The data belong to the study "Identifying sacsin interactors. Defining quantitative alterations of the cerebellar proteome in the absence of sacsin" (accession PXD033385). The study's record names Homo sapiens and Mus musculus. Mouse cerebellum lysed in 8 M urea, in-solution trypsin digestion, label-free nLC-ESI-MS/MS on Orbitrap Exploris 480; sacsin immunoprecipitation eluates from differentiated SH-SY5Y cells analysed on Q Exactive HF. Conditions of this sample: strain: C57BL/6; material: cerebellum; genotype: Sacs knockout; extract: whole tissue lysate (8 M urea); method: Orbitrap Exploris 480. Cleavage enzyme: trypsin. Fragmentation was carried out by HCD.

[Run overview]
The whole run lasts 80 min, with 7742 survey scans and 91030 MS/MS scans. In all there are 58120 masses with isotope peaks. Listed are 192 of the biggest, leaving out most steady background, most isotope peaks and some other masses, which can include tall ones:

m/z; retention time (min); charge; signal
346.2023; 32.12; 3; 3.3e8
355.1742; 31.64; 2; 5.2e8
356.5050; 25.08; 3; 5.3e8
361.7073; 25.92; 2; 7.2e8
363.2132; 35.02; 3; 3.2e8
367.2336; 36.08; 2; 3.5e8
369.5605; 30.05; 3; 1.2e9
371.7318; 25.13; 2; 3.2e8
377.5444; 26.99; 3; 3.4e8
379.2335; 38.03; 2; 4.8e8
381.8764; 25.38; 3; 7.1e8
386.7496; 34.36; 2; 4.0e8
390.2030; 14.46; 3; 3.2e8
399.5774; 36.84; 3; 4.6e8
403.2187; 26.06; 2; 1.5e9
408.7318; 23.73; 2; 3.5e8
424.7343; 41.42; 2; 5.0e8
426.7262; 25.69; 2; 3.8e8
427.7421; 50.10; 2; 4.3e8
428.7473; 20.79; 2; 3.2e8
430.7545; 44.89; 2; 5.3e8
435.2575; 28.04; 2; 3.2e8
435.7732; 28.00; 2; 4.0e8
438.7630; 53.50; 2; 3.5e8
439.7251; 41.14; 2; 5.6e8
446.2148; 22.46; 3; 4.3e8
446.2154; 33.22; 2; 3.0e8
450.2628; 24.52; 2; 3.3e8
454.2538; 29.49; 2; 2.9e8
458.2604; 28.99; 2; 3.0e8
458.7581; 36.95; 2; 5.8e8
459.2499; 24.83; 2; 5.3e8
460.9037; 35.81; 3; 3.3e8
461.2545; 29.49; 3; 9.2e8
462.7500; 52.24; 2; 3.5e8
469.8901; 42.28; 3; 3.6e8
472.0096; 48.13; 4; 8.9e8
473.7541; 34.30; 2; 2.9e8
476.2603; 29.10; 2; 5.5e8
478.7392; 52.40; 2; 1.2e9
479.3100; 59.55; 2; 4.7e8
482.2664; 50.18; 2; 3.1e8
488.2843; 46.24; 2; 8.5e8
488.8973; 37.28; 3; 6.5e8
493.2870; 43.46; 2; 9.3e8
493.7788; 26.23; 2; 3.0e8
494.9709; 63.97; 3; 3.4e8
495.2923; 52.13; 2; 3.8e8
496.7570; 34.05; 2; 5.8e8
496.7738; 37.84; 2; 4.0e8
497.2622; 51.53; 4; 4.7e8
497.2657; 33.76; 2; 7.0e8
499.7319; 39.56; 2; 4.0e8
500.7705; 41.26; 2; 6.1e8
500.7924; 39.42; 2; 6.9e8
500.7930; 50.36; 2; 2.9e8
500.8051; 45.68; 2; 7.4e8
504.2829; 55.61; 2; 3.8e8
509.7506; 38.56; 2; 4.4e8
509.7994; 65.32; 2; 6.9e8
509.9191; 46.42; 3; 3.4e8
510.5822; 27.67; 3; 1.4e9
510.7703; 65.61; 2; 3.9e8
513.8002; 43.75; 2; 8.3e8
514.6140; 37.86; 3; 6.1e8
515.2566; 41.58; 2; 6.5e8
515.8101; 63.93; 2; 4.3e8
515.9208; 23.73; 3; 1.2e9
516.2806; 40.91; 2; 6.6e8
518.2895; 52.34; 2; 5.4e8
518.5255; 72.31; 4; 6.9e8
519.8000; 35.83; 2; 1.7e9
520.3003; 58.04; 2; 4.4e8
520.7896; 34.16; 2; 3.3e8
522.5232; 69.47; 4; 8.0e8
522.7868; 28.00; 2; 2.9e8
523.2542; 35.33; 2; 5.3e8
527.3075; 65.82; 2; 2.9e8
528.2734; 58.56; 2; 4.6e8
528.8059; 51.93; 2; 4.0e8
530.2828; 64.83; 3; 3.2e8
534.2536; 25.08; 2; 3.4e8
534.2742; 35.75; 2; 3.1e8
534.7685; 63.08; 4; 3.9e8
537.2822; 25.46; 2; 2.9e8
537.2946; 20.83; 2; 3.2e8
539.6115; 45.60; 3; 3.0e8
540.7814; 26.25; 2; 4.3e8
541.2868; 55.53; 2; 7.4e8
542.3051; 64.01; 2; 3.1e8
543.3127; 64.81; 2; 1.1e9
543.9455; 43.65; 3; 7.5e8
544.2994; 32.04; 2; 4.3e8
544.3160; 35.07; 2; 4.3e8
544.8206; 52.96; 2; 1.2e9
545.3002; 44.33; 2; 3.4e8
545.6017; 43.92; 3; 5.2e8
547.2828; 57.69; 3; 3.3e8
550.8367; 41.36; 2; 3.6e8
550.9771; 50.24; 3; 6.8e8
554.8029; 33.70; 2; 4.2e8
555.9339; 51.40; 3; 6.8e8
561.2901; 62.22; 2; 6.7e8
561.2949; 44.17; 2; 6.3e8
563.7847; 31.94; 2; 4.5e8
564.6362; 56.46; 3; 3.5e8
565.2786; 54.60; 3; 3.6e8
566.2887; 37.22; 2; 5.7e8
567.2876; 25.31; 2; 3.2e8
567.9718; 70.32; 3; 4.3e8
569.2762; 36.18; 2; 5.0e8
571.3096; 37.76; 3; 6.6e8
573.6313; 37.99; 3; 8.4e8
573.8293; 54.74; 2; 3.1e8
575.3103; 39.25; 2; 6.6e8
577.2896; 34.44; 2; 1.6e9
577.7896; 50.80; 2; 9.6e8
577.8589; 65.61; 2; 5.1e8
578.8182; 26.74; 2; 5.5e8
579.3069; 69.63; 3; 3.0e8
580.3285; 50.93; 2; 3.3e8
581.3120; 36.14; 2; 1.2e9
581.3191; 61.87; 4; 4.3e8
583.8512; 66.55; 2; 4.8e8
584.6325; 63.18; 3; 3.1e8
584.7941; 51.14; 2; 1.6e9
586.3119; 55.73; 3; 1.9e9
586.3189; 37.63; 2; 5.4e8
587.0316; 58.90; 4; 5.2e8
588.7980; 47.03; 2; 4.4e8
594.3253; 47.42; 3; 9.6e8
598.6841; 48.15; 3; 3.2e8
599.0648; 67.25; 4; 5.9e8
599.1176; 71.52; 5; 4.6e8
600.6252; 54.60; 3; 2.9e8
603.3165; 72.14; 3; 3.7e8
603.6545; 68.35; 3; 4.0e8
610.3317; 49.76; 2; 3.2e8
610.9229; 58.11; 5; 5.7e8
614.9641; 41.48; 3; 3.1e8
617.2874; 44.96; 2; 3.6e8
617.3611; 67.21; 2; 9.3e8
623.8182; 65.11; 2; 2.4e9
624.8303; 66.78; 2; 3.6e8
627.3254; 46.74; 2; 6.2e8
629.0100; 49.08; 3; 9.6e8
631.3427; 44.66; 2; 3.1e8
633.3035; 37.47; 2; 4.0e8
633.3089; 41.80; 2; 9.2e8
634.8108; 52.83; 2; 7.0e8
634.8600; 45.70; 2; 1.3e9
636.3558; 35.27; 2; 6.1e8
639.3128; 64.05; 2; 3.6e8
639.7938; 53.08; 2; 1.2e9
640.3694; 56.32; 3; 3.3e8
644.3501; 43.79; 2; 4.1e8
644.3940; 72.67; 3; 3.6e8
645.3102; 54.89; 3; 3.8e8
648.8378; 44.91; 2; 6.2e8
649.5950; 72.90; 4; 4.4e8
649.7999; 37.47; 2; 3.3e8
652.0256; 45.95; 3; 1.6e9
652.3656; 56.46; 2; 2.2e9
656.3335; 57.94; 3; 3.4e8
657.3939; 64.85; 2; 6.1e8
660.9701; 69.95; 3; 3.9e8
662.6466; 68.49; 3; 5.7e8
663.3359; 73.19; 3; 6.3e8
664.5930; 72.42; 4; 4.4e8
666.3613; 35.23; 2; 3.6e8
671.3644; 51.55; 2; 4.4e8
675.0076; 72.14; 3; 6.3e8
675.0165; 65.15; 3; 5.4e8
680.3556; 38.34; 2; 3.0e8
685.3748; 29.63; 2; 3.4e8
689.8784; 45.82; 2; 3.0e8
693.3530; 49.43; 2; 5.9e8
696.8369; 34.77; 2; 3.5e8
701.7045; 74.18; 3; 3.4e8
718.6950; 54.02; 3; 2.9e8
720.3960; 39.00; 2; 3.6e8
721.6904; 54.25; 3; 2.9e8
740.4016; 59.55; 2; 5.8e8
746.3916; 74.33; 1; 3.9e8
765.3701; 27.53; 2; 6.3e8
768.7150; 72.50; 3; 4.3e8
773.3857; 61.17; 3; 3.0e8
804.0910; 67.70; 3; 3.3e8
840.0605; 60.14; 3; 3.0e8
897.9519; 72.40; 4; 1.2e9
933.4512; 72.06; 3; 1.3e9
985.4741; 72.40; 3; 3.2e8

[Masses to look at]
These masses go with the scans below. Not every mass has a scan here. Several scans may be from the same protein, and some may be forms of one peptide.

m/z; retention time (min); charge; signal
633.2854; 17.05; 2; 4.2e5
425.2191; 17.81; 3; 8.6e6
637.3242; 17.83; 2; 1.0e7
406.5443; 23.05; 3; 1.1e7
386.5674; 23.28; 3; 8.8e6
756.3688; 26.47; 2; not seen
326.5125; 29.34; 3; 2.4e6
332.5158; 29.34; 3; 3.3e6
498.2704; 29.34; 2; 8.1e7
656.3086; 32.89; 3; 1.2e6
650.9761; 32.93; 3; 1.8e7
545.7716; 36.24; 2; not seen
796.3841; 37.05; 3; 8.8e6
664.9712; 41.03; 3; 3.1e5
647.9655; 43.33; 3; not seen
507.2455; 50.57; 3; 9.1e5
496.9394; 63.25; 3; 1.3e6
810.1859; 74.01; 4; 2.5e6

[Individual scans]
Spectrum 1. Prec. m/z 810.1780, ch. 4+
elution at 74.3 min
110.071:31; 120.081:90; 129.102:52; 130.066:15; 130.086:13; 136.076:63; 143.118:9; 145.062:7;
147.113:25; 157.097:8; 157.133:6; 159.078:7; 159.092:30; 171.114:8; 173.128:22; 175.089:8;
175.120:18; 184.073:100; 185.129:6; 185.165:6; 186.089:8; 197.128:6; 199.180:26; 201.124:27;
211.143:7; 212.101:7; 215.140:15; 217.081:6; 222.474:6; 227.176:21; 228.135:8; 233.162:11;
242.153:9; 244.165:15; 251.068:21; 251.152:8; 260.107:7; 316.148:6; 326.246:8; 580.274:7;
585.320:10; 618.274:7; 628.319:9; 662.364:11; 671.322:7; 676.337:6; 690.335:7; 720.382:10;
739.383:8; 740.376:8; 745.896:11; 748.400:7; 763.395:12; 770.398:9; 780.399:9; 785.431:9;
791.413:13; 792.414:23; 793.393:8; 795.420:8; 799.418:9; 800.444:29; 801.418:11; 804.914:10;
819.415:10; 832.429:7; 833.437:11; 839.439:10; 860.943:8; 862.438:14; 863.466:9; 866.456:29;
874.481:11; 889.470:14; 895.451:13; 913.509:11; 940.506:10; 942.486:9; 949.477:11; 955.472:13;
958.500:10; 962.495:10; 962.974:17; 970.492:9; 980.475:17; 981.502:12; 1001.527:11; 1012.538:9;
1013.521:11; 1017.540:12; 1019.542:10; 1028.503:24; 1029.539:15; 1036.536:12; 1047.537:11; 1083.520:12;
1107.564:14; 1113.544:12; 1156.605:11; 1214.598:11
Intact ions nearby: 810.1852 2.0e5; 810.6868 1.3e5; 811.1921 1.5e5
Suggested sequence: none found

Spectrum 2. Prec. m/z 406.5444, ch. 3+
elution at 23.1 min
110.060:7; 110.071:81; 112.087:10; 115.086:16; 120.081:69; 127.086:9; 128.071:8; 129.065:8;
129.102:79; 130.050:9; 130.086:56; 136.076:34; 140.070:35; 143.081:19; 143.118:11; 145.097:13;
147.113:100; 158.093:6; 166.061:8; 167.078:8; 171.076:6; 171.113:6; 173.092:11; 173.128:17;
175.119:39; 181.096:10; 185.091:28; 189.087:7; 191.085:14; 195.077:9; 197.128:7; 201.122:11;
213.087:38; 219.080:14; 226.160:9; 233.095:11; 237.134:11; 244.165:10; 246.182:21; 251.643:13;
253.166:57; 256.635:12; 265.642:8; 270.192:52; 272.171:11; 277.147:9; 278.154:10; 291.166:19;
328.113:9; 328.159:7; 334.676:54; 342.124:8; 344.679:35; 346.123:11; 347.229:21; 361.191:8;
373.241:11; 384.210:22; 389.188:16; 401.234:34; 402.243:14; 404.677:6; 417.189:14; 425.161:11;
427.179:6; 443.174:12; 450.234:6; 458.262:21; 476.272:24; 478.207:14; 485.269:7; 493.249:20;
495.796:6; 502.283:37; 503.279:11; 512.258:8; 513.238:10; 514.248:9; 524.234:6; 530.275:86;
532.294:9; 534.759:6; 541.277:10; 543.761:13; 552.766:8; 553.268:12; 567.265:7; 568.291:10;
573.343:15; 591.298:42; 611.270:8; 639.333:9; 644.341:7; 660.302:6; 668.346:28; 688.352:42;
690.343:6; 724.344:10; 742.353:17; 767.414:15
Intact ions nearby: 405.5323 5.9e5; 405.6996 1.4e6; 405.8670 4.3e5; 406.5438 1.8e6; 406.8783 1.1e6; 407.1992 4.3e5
Suggested sequence: IRMEPDETVK - confident
From: UV excision repair protein RAD23 homolog A (Rad23a, P54726)
Assignments: 147.113 = y1 | 246.182 = y2 | 347.229 = y3 | 476.272 = y4 | 591.298 = y5 | 688.352 = y6 | 344.679 = y6^2 | 552.766 = y9^2 | 270.192 = b2 | 401.234 = b3 | 201.122 = b3^2 | 530.275 = b4 | 265.642 = b4^2 | 742.353 = b6 | 129.102 = y1-H2O | 130.086 = y1-NH3 | 458.262 = y4-H2O | 543.761 = y9-H2O^2 | 253.166 = b2-NH3 | 127.086 = b2-NH3^2 | 384.210 = b3-NH3 | 256.635 = b4-H2O^2 | 724.344 = b6-H2O | 373.241 = a3 | 502.283 = a4 | 328.113 = int(DET-H2O) | 346.123 = int(DET) | 417.189 = int(RME) | 443.174 = int(PDET) | 112.087 = imm R-NH3

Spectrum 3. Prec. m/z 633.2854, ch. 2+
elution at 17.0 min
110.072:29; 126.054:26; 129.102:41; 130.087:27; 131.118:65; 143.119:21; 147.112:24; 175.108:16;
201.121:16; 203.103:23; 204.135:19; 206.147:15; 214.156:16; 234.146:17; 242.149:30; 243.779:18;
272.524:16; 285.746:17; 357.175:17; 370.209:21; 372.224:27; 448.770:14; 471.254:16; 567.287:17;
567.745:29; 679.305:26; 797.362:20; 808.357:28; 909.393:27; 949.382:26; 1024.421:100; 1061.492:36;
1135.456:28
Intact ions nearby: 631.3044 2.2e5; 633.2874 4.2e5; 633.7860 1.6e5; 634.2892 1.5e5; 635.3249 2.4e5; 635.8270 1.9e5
Suggested sequence: LQDTENEAMSK - confident
From: Formin-like protein 2 (Fmnl2, A2APV2)
Assignments: 147.112 = y1 | 234.146 = y2 | 679.305 = y6 | 909.393 = y8 | 1024.421 = y9 | 242.149 = b2 | 357.175 = b3 | 129.102 = y1-H2O | 130.087 = y1-NH3 | 1135.456 = y10-NH3 | 214.156 = a2

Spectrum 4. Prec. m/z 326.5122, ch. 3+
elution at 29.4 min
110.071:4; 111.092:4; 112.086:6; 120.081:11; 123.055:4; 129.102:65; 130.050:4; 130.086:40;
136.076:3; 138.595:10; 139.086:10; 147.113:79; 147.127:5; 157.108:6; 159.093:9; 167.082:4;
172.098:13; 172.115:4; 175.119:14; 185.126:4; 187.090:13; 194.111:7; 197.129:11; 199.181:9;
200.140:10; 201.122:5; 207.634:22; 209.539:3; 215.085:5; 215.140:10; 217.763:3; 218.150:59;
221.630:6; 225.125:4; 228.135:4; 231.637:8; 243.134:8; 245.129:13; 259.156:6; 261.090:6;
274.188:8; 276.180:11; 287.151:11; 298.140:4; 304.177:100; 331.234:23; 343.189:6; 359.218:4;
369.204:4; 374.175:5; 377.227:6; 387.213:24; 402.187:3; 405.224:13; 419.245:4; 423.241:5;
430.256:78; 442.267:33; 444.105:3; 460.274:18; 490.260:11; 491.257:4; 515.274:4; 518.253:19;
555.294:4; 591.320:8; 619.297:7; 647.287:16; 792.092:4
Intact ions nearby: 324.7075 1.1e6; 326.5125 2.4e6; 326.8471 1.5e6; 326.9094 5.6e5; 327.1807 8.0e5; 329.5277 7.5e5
Suggested sequence: RFT(-h2o)MELAK - fairly confident
From: Glutamate dehydrogenase 1, mitochondrial (Glud1, P26443) (or a close relative)
Assignments: 147.113 = y1 | 218.150 = y2 | 331.234 = y3 | 460.274 = y4 | 591.320 = y5 | 304.177 = b2 | 387.213 = b3 | 194.111 = b3^2 | 518.253 = b4 | 129.102 = y1-H2O | 130.086 = y1-NH3 | 200.140 = y2-H2O | 201.122 = y2-NH3 | 442.267 = y4-H2O | 287.151 = b2-NH3 | 369.204 = b3-H2O | 276.180 = a2 | 359.218 = a3 | 490.260 = a4 | 185.126 = int(LA) | 187.090 = int(T(-h2o)M-CO) | 215.085 = int(T(-h2o)M) | 215.140 = int(EL-CO) | 225.125 = int(EL-H2O) | 243.134 = int(EL) | 261.090 = int(ME) | 374.175 = int(MEL) | 112.086 = imm R-NH3 | 120.081 = imm F

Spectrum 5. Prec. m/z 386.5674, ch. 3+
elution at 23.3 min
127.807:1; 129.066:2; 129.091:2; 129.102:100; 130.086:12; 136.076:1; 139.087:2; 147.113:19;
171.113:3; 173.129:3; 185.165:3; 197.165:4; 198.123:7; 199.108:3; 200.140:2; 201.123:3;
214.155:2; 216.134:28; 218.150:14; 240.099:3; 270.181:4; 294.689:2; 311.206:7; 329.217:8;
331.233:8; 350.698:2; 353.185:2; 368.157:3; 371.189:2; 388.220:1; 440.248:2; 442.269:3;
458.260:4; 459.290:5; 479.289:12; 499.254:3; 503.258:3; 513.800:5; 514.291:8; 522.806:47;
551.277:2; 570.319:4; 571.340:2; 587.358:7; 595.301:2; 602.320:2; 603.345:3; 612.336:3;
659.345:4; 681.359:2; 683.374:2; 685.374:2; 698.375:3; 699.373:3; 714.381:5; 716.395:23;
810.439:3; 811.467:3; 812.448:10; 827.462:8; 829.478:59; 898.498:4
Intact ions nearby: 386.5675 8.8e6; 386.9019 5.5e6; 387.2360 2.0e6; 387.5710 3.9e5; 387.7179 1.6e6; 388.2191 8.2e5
Suggested sequence: ISKLEQQLAK - confident
From: Coronin-1C (Coro1c, Q9WUM4)
Assignments: 147.113 = y1 | 218.150 = y2 | 331.233 = y3 | 459.290 = y4 | 587.358 = y5 | 716.395 = y6 | 829.478 = y7 | 479.289 = y8^2 | 522.806 = y9^2 | 201.123 = b2 | 329.217 = b3 | 571.340 = b5 | 827.462 = b7 | 129.102 = y1-H2O | 130.086 = y1-NH3 | 200.140 = y2-H2O | 442.269 = y4-NH3 | 570.319 = y5-NH3 | 698.375 = y6-H2O | 699.373 = y6-NH3 | 811.467 = y7-H2O | 812.448 = y7-NH3 | 513.800 = y9-H2O^2 | 514.291 = y9-NH3^2 | 311.206 = b3-H2O | 810.439 = b7-NH3 | 173.129 = a2 | 198.123 = int(SK-H2O) | 216.134 = int(SK) | 371.189 = int(LEQ) | 458.260 = int(SKLE)

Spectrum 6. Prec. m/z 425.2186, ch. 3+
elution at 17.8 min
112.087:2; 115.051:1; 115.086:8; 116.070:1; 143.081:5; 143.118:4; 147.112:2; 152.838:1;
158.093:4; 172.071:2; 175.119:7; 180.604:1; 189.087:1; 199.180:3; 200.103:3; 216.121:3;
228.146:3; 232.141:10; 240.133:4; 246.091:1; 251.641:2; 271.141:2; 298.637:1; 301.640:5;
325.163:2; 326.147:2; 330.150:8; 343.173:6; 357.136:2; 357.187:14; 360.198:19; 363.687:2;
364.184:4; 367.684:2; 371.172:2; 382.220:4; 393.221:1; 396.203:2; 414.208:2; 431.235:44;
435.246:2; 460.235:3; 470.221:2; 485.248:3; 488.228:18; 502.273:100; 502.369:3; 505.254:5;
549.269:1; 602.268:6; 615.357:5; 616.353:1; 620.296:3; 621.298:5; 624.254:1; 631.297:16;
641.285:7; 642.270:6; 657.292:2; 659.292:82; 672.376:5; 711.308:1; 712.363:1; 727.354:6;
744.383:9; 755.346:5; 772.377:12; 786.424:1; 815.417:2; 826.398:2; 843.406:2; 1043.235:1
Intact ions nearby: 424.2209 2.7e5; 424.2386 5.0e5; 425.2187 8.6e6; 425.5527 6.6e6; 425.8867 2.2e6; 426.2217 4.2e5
Suggested sequence: RAEMNGLAAQGR - confident
From: Fructose-bisphosphate aldolase C (Aldoc, P05063)
Assignments: 175.119 = y1 | 232.141 = y2 | 360.198 = y3 | 180.604 = y3^2 | 431.235 = y4 | 216.121 = y4^2 | 502.273 = y5 | 251.641 = y5^2 | 615.357 = y6 | 672.376 = y7 | 786.424 = y8 | 228.146 = b2 | 357.187 = b3 | 488.228 = b4 | 602.268 = b5 | 301.640 = b5^2 | 659.292 = b6 | 330.150 = b6^2 | 772.377 = b7 | 843.406 = b8 | 158.093 = y1-NH3 | 343.173 = y3-NH3 | 414.208 = y4-NH3 | 485.248 = y5-NH3 | 470.221 = b4-H2O | 641.285 = b6-H2O | 642.270 = b6-NH3 | 755.346 = b7-NH3 | 460.235 = a4 | 631.297 = a6 | 744.383 = a7 | 815.417 = a8 | 115.086 = int(AA-CO) | 143.081 = int(AA) | 172.071 = int(NG) | 200.103 = int(AQ) | 246.091 = int(MN) | 271.141 = int(AAQ) | 112.087 = imm R-NH3

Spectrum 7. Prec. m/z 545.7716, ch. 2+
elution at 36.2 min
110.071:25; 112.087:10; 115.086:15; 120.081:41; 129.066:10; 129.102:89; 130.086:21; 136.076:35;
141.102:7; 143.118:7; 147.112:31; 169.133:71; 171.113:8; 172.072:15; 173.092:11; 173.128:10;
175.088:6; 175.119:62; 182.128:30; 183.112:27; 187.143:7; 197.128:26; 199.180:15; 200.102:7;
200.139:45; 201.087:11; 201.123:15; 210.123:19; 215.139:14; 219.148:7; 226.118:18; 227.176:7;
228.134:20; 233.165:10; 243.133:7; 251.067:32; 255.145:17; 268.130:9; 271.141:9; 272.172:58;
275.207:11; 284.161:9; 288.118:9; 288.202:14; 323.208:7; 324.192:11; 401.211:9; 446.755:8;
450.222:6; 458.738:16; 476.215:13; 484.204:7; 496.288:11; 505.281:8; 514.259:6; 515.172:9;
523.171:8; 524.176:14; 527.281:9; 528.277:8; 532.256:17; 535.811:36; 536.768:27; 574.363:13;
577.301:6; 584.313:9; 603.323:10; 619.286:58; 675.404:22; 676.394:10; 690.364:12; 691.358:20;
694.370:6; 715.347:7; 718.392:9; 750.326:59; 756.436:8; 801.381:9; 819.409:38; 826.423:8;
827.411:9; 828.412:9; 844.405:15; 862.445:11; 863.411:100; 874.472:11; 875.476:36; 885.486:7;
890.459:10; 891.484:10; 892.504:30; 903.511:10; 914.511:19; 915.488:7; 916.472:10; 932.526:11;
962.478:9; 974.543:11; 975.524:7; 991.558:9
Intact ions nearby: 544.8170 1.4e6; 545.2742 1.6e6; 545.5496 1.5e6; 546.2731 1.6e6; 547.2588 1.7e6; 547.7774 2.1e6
Suggested sequence: QVLMSMEPR - confident
From: Delphilin (Grid2ip, Q0QWG9)
Assignments: 175.119 = y1 | 272.172 = y2 | 401.211 = y3 | 532.256 = y4 | 619.286 = y5 | 750.326 = y6 | 863.411 = y7 | 962.478 = y8 | 228.134 = b2 | 255.145 = y2-NH3 | 210.123 = b2-H2O | 323.208 = b3-H2O | 324.192 = b3-NH3 | 200.139 = a2 | 536.768 = precursor-H2O^2 | 112.087 = imm R-NH3

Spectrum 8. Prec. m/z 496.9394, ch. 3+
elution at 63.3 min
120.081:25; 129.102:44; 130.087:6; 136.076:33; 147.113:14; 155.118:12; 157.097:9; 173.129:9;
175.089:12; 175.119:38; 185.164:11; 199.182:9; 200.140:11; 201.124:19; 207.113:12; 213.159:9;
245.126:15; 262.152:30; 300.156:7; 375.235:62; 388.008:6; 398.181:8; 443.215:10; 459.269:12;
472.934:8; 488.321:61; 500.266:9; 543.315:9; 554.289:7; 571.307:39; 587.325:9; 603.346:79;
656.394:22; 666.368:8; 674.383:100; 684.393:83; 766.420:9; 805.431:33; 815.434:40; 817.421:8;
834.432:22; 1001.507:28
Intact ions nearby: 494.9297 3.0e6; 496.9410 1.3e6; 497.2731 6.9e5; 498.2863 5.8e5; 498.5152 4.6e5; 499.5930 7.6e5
Suggested sequence: KLEEALMADILSR - confident
From: Methyl-CpG-binding domain protein 2 (Mbd2, Q9Z2E1)
Assignments: 175.119 = y1 | 262.152 = y2 | 375.235 = y3 | 488.321 = y4 | 603.346 = y5 | 674.383 = y6 | 805.431 = y7 | 500.266 = b4 | 571.307 = b5 | 684.393 = b6 | 815.434 = b7 | 1001.507 = b9 | 245.126 = y2-NH3 | 543.315 = a5 | 656.394 = a6 | 173.129 = int(LS-CO) | 201.124 = int(LS) | 300.156 = int(ADI) | 443.215 = int(LEEA)

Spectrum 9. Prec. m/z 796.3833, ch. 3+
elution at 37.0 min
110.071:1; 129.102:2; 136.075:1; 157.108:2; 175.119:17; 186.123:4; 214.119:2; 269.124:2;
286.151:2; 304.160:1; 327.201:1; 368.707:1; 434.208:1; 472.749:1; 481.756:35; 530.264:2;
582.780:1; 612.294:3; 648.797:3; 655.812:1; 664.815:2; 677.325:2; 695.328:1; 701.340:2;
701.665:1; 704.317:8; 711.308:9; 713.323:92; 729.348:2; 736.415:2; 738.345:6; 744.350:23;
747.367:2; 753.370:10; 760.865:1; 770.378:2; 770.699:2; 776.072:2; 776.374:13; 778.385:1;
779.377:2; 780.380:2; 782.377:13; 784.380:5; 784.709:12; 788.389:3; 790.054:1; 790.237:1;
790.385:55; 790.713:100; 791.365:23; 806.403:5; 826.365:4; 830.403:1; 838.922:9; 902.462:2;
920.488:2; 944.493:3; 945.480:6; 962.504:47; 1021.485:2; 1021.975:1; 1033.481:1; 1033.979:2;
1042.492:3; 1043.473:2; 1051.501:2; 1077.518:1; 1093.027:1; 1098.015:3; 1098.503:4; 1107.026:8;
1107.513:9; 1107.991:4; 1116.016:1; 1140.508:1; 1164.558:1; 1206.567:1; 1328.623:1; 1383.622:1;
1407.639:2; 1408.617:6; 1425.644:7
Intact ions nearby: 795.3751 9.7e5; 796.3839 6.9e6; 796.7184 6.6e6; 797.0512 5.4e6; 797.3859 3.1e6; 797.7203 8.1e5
Suggested sequence: unassigned

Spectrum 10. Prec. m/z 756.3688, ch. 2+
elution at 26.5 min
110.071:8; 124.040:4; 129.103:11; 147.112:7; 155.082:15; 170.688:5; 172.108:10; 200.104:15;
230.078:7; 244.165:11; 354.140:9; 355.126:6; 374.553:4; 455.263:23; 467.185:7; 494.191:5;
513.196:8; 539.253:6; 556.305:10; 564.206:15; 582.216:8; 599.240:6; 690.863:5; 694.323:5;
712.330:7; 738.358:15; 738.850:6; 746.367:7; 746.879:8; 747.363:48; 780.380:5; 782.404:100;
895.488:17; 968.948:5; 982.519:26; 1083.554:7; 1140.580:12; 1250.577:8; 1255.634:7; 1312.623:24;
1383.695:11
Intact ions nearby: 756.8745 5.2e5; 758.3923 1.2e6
Suggested sequence: QAGDGTSLPETPNPK - confident
From: Delphilin (Grid2ip, Q0QWG9)
Assignments: 147.112 = y1 | 244.165 = y2 | 455.263 = y4 | 556.305 = y5 | 782.404 = y7 | 895.488 = y8 | 982.519 = y9 | 1083.554 = y10 | 1140.580 = y11 | 1255.634 = y12 | 1312.623 = y13 | 1383.695 = y14 | 200.104 = b2 | 129.103 = y1-H2O | 354.140 = b4-H2O | 355.126 = b4-NH3 | 513.196 = b6-NH3 | 599.240 = b7-H2O | 712.330 = b8-H2O | 1250.577 = b13-H2O | 172.108 = a2 | 747.363 = precursor-H2O^2 | 230.078 = int(GDG)

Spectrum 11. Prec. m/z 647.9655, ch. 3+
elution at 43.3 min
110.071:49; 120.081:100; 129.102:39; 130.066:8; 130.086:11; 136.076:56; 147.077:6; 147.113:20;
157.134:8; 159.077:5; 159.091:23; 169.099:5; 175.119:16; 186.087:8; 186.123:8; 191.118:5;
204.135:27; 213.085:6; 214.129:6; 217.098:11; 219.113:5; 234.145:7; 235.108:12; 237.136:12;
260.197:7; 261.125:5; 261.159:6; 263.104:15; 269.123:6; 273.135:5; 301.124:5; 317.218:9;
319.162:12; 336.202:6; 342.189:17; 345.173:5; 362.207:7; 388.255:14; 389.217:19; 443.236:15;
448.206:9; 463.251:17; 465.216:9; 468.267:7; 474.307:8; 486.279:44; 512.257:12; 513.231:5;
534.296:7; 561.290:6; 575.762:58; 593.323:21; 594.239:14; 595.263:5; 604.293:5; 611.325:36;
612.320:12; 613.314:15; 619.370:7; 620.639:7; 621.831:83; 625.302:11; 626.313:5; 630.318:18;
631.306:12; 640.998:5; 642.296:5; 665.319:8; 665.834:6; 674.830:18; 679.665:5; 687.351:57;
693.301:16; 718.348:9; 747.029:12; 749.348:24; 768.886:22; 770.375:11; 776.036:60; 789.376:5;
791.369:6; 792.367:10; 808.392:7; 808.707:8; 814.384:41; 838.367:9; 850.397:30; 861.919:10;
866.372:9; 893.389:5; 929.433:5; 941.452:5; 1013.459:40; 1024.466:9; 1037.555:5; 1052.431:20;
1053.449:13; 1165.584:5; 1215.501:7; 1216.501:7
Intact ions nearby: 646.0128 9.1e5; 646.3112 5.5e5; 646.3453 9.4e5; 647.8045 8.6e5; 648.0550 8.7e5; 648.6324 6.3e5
Suggested sequence: RGQTC(triox)VVHYTGMLEDGK - fairly confident
From: Peptidyl-prolyl cis-trans isomerase FKBP1A (Fkbp1a, P26883)
Assignments: 147.113 = y1 | 204.135 = y2 | 319.162 = y3 | 448.206 = y4 | 561.290 = y5 | 749.348 = y7 | 850.397 = y8 | 1013.459 = y9 | 575.762 = y10^2 | 625.302 = y11^2 | 674.830 = y12^2 | 893.389 = y16^2 | 214.129 = b2 | 342.189 = b3 | 443.236 = b4 | 594.239 = b5 | 693.301 = b6 | 792.367 = b7 | 929.433 = b8 | 465.216 = b8^2 | 129.102 = y1-H2O | 130.086 = y1-NH3 | 186.123 = y2-H2O | 665.834 = y12-H2O^2 | 642.296 = precursor-NH3^3 | 336.202 = int(VVH) | 110.071 = imm H | 136.076 = imm Y

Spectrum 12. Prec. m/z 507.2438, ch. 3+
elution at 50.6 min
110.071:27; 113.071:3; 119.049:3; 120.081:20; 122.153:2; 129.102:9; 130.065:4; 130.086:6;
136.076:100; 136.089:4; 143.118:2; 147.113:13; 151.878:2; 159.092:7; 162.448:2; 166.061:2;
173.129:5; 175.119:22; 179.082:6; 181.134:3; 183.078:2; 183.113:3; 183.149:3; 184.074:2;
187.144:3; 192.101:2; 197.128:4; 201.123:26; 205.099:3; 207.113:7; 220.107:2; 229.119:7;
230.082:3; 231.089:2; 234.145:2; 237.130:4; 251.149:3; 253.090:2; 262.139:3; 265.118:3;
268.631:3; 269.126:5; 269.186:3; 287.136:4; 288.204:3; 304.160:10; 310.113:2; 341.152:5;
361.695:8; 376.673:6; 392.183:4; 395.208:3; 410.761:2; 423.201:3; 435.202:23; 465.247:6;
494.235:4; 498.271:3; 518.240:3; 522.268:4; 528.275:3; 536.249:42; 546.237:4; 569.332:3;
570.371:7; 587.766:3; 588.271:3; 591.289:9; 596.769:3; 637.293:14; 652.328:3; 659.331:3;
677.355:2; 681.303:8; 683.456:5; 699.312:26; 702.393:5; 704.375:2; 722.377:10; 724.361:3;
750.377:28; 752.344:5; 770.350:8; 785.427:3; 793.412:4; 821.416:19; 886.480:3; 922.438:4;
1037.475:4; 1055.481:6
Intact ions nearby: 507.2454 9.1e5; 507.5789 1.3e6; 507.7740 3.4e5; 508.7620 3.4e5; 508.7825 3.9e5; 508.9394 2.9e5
Suggested sequence: DIVHS(fo)GLAYTMER - fairly confident
From: Glutamate dehydrogenase 1, mitochondrial (Glud1, P26443)
Assignments: 175.119 = y1 | 304.160 = y2 | 435.202 = y3 | 536.249 = y4 | 268.631 = y4^2 | 699.312 = y5 | 770.350 = y6 | 1055.481 = y9 | 596.769 = y10^2 | 229.119 = b2 | 465.247 = b4 | 637.293 = b6 | 750.377 = b7 | 821.416 = b8 | 287.136 = y2-NH3 | 518.240 = y4-H2O | 681.303 = y5-H2O | 341.152 = y5-H2O^2 | 752.344 = y6-H2O | 376.673 = y6-H2O^2 | 922.438 = y8-H2O | 1037.475 = y9-H2O | 587.766 = y10-H2O^2 | 201.123 = a2 | 265.118 = int(YT) | 310.113 = int(HS(fo)G) | 423.201 = int(HS(fo)GL) | 110.071 = imm H | 136.076 = imm Y | 588.271 = y10-H2O^2 M+1

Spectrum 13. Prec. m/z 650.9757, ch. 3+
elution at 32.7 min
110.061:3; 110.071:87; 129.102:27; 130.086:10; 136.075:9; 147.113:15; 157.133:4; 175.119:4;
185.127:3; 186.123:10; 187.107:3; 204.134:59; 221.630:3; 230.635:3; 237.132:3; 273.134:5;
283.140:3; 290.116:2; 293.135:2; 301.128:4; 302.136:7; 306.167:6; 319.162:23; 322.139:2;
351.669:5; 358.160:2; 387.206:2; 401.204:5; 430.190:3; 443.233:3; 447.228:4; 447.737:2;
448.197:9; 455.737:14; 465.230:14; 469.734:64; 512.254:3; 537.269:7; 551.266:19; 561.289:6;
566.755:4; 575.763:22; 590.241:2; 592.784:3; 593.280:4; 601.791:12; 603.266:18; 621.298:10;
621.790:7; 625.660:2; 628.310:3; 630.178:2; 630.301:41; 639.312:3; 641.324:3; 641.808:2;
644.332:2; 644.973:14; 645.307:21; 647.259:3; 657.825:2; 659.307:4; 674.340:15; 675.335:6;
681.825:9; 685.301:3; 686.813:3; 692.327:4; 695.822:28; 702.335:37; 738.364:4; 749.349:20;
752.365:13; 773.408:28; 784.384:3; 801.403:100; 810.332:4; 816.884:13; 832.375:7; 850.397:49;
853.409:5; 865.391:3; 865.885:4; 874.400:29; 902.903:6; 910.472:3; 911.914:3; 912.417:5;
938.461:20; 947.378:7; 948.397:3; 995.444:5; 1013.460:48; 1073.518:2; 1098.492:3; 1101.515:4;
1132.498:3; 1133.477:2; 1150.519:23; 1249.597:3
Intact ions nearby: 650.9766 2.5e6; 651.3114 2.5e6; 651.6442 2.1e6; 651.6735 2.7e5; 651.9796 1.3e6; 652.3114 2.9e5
Relative to scan 11, the neutral mass is about 9.03 Da heavier. The peaks in common include that scan's y1, y2, y3, y5, y7, y8, y9 and y10^2. Shifted by that mass, divided by the ion's charge: that scan's b5 to 603.266, b6 to 702.335, b7 to 801.403, b8 to 938.461, b8^2 to 469.734.
Suggested sequence: RGQTC(cam)VVHYTGMLEDGK - confident
From: Peptidyl-prolyl cis-trans isomerase FKBP1A (Fkbp1a, P26883)
Assignments: 147.113 = y1 | 204.134 = y2 | 319.162 = y3 | 561.289 = y5 | 692.327 = y6 | 749.349 = y7 | 850.397 = y8 | 1013.460 = y9 | 1150.519 = y10 | 575.763 = y10^2 | 1249.597 = y11 | 443.233 = b4 | 603.266 = b5 | 302.136 = b5^2 | 702.335 = b6 | 351.669 = b6^2 | 801.403 = b7 | 401.204 = b7^2 | 938.461 = b8 | 469.734 = b8^2 | 1101.515 = b9 | 551.266 = b9^2 | 601.791 = b10^2 | 630.301 = b11^2 | 695.822 = b12^2 | 752.365 = b13^2 | 816.884 = b14^2 | 874.400 = b15^2 | 902.903 = b16^2 | 129.102 = y1-H2O | 130.086 = y1-NH3 | 186.123 = y2-H2O | 187.107 = y2-NH3 | 430.190 = y4-H2O | 995.444 = y9-H2O | 1132.498 = y10-H2O | 566.755 = y10-H2O^2 | 293.135 = b5-H2O^2 | 784.384 = b7-NH3 | 592.784 = b10-H2O^2 | 593.280 = b10-NH3^2 | 621.298 = b11-H2O^2 | 621.790 = b11-NH3^2 | 686.813 = b12-H2O^2 | 865.391 = b15-H2O^2 | 865.885 = b15-NH3^2 | 674.340 = a6 | 773.408 = a7 | 910.472 = a8 | 644.973 = precursor-H2O^3 | 645.307 = precursor-NH3^3 | 237.132 = int(VH) | 273.134 = int(HY-CO) | 290.116 = int(TGM) | 301.128 = int(HY) | 322.139 = int(YTG) | 358.160 = int(LED) | 110.071 = imm H | 136.075 = imm Y

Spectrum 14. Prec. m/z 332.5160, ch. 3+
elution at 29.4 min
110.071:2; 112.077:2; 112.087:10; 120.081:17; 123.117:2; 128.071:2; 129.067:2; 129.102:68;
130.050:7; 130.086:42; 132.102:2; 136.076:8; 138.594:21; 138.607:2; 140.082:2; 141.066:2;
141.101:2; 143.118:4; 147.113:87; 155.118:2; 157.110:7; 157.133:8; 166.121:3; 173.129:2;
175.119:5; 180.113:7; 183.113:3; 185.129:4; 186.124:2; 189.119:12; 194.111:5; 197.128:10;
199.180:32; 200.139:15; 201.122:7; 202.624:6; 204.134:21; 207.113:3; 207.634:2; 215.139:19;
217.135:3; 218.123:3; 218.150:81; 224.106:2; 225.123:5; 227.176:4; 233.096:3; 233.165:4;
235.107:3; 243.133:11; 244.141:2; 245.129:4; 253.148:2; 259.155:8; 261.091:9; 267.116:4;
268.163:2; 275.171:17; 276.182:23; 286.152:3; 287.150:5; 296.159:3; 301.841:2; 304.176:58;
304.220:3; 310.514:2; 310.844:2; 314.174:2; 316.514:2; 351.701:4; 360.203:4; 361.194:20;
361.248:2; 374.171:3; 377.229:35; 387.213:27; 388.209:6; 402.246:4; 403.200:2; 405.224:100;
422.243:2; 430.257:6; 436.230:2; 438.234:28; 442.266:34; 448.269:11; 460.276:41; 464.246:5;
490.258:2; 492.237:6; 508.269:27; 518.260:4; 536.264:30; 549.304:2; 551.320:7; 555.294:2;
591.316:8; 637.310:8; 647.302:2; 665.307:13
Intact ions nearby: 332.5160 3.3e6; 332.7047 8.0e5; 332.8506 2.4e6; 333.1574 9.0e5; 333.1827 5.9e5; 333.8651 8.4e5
Compared with scan 4, the neutral mass is about 18.01 Da heavier. Shared peaks include that scan's b2, y1, y2, y4 and y5. Moved by the same mass: that scan's b3 to 405.224, b4 to 536.264.
Suggested sequence: RFTMELAK - confident
From: Glutamate dehydrogenase 1, mitochondrial (Glud1, P26443) (or a close relative)
Assignments: 147.113 = y1 | 218.150 = y2 | 166.121 = y3^2 | 460.276 = y4 | 591.316 = y5 | 296.159 = y5^2 | 304.176 = b2 | 405.224 = b3 | 536.264 = b4 | 665.307 = b5 | 129.102 = y1-H2O | 130.086 = y1-NH3 | 200.139 = y2-H2O | 201.122 = y2-NH3 | 442.266 = y4-H2O | 287.150 = b2-NH3 | 387.213 = b3-H2O | 194.111 = b3-H2O^2 | 647.302 = b5-H2O | 276.182 = a2 | 377.229 = a3 | 508.269 = a4 | 637.310 = a5 | 157.133 = int(LA-CO) | 185.129 = int(LA) | 215.139 = int(EL-CO) | 225.123 = int(EL-H2O) | 233.096 = int(TM) | 243.133 = int(EL) | 261.091 = int(ME) | 374.171 = int(MEL) | 112.087 = imm R-NH3 | 120.081 = imm F

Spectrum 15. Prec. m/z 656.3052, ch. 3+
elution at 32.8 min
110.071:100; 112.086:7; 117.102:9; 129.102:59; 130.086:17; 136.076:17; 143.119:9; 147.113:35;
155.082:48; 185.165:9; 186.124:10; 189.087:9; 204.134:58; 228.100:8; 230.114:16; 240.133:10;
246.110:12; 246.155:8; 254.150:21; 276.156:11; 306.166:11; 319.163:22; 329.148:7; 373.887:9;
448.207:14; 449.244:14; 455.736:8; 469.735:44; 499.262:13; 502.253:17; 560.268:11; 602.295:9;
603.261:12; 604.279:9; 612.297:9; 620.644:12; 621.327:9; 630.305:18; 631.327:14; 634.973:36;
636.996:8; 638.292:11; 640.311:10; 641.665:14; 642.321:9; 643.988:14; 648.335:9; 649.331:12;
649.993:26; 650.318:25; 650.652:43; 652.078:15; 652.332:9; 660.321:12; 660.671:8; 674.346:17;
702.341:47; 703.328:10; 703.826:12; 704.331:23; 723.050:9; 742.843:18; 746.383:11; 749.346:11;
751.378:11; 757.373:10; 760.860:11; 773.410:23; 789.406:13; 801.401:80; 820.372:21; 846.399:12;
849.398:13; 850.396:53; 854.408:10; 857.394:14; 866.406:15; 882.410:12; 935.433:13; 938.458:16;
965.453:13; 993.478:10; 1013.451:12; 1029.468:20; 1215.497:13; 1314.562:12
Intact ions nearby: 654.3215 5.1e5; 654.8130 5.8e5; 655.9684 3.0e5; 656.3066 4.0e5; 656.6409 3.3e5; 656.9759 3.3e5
Relative to scan 13, this peptide measures about 15.99 Da heavier. Recurring here: that scan's b6, b7, b8, b8^2, b11^2, y1, y2 and y3. Shifted by that mass, divided by the ion's charge: scan 13's b12^2 to 703.826, b15^2 to 882.410, y8 to 866.406, y9 to 1029.468.
Suggested sequence: RGQTC(cam)VVHYTGM(ox)LEDGK - confident
From: Peptidyl-prolyl cis-trans isomerase FKBP1A (Fkbp1a, P26883)
Assignments: 147.113 = y1 | 204.134 = y2 | 319.163 = y3 | 448.207 = y4 | 866.406 = y8 | 1029.468 = y9 | 604.279 = y16^3 | 603.261 = b5 | 702.341 = b6 | 801.401 = b7 | 938.458 = b8 | 469.735 = b8^2 | 630.305 = b11^2 | 703.826 = b12^2 | 882.410 = b15^2 | 129.102 = y1-H2O | 130.086 = y1-NH3 | 186.124 = y2-H2O | 674.346 = a6 | 773.410 = a7 | 650.318 = precursor-H2O^3 | 110.071 = imm H | 136.076 = imm Y | 650.652 = precursor-H2O^3 M+1

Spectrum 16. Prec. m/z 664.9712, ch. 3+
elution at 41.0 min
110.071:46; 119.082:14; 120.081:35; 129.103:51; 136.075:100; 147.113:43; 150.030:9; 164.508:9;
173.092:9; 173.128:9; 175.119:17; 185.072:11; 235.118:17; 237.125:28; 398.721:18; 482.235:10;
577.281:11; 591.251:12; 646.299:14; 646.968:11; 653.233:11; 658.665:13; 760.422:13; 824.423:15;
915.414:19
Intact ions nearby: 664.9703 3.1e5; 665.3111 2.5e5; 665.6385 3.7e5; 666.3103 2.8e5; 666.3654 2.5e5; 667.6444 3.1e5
Suggested sequence: no peptide assigned

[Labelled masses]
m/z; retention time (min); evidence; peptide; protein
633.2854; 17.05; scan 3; LQDTENEAMSK; Fmnl2
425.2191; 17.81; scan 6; RAEMNGLAAQGR; Aldoc
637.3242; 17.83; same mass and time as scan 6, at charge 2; RAEMNGLAAQGR; Aldoc
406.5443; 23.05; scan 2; IRMEPDETVK; Rad23a
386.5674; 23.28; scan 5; ISKLEQQLAK; Coro1c
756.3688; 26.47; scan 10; QAGDGTSLPETPNPK; Grid2ip
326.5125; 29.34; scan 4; RFT(-h2o)MELAK; Glud1 (or a close relative)
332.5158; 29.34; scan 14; RFTMELAK; Glud1 (or a close relative)
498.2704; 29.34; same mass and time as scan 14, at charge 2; RFTMELAK; Glud1 (or a close relative)
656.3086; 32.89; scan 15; RGQTC(cam)VVHYTGM(ox)LEDGK; Fkbp1a
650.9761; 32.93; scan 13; RGQTC(cam)VVHYTGMLEDGK; Fkbp1a
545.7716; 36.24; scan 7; QVLMSMEPR; Grid2ip
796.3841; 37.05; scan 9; unassigned; -
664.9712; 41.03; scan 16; unassigned; -
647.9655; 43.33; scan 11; RGQTC(triox)VVHYTGMLEDGK; Fkbp1a
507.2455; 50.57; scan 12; DIVHS(fo)GLAYTMER; Glud1
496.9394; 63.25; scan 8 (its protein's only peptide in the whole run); KLEEALMADILSR; Mbd2 (rests on one peptide)
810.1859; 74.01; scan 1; unassigned; -

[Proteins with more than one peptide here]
- Scans 4, 12 and 14: 2 peptides of Glutamate dehydrogenase 1, mitochondrial (Glud1, P26443). These scans cover residues 204-211 and 504-516 of its 558 residues. 1 of the peptides could also come from a close relative.
- Scans 7 and 10: 2 peptides of Delphilin (Grid2ip, Q0QWG9). These scans cover residues 528-542 and 911-919 of its 1203 residues.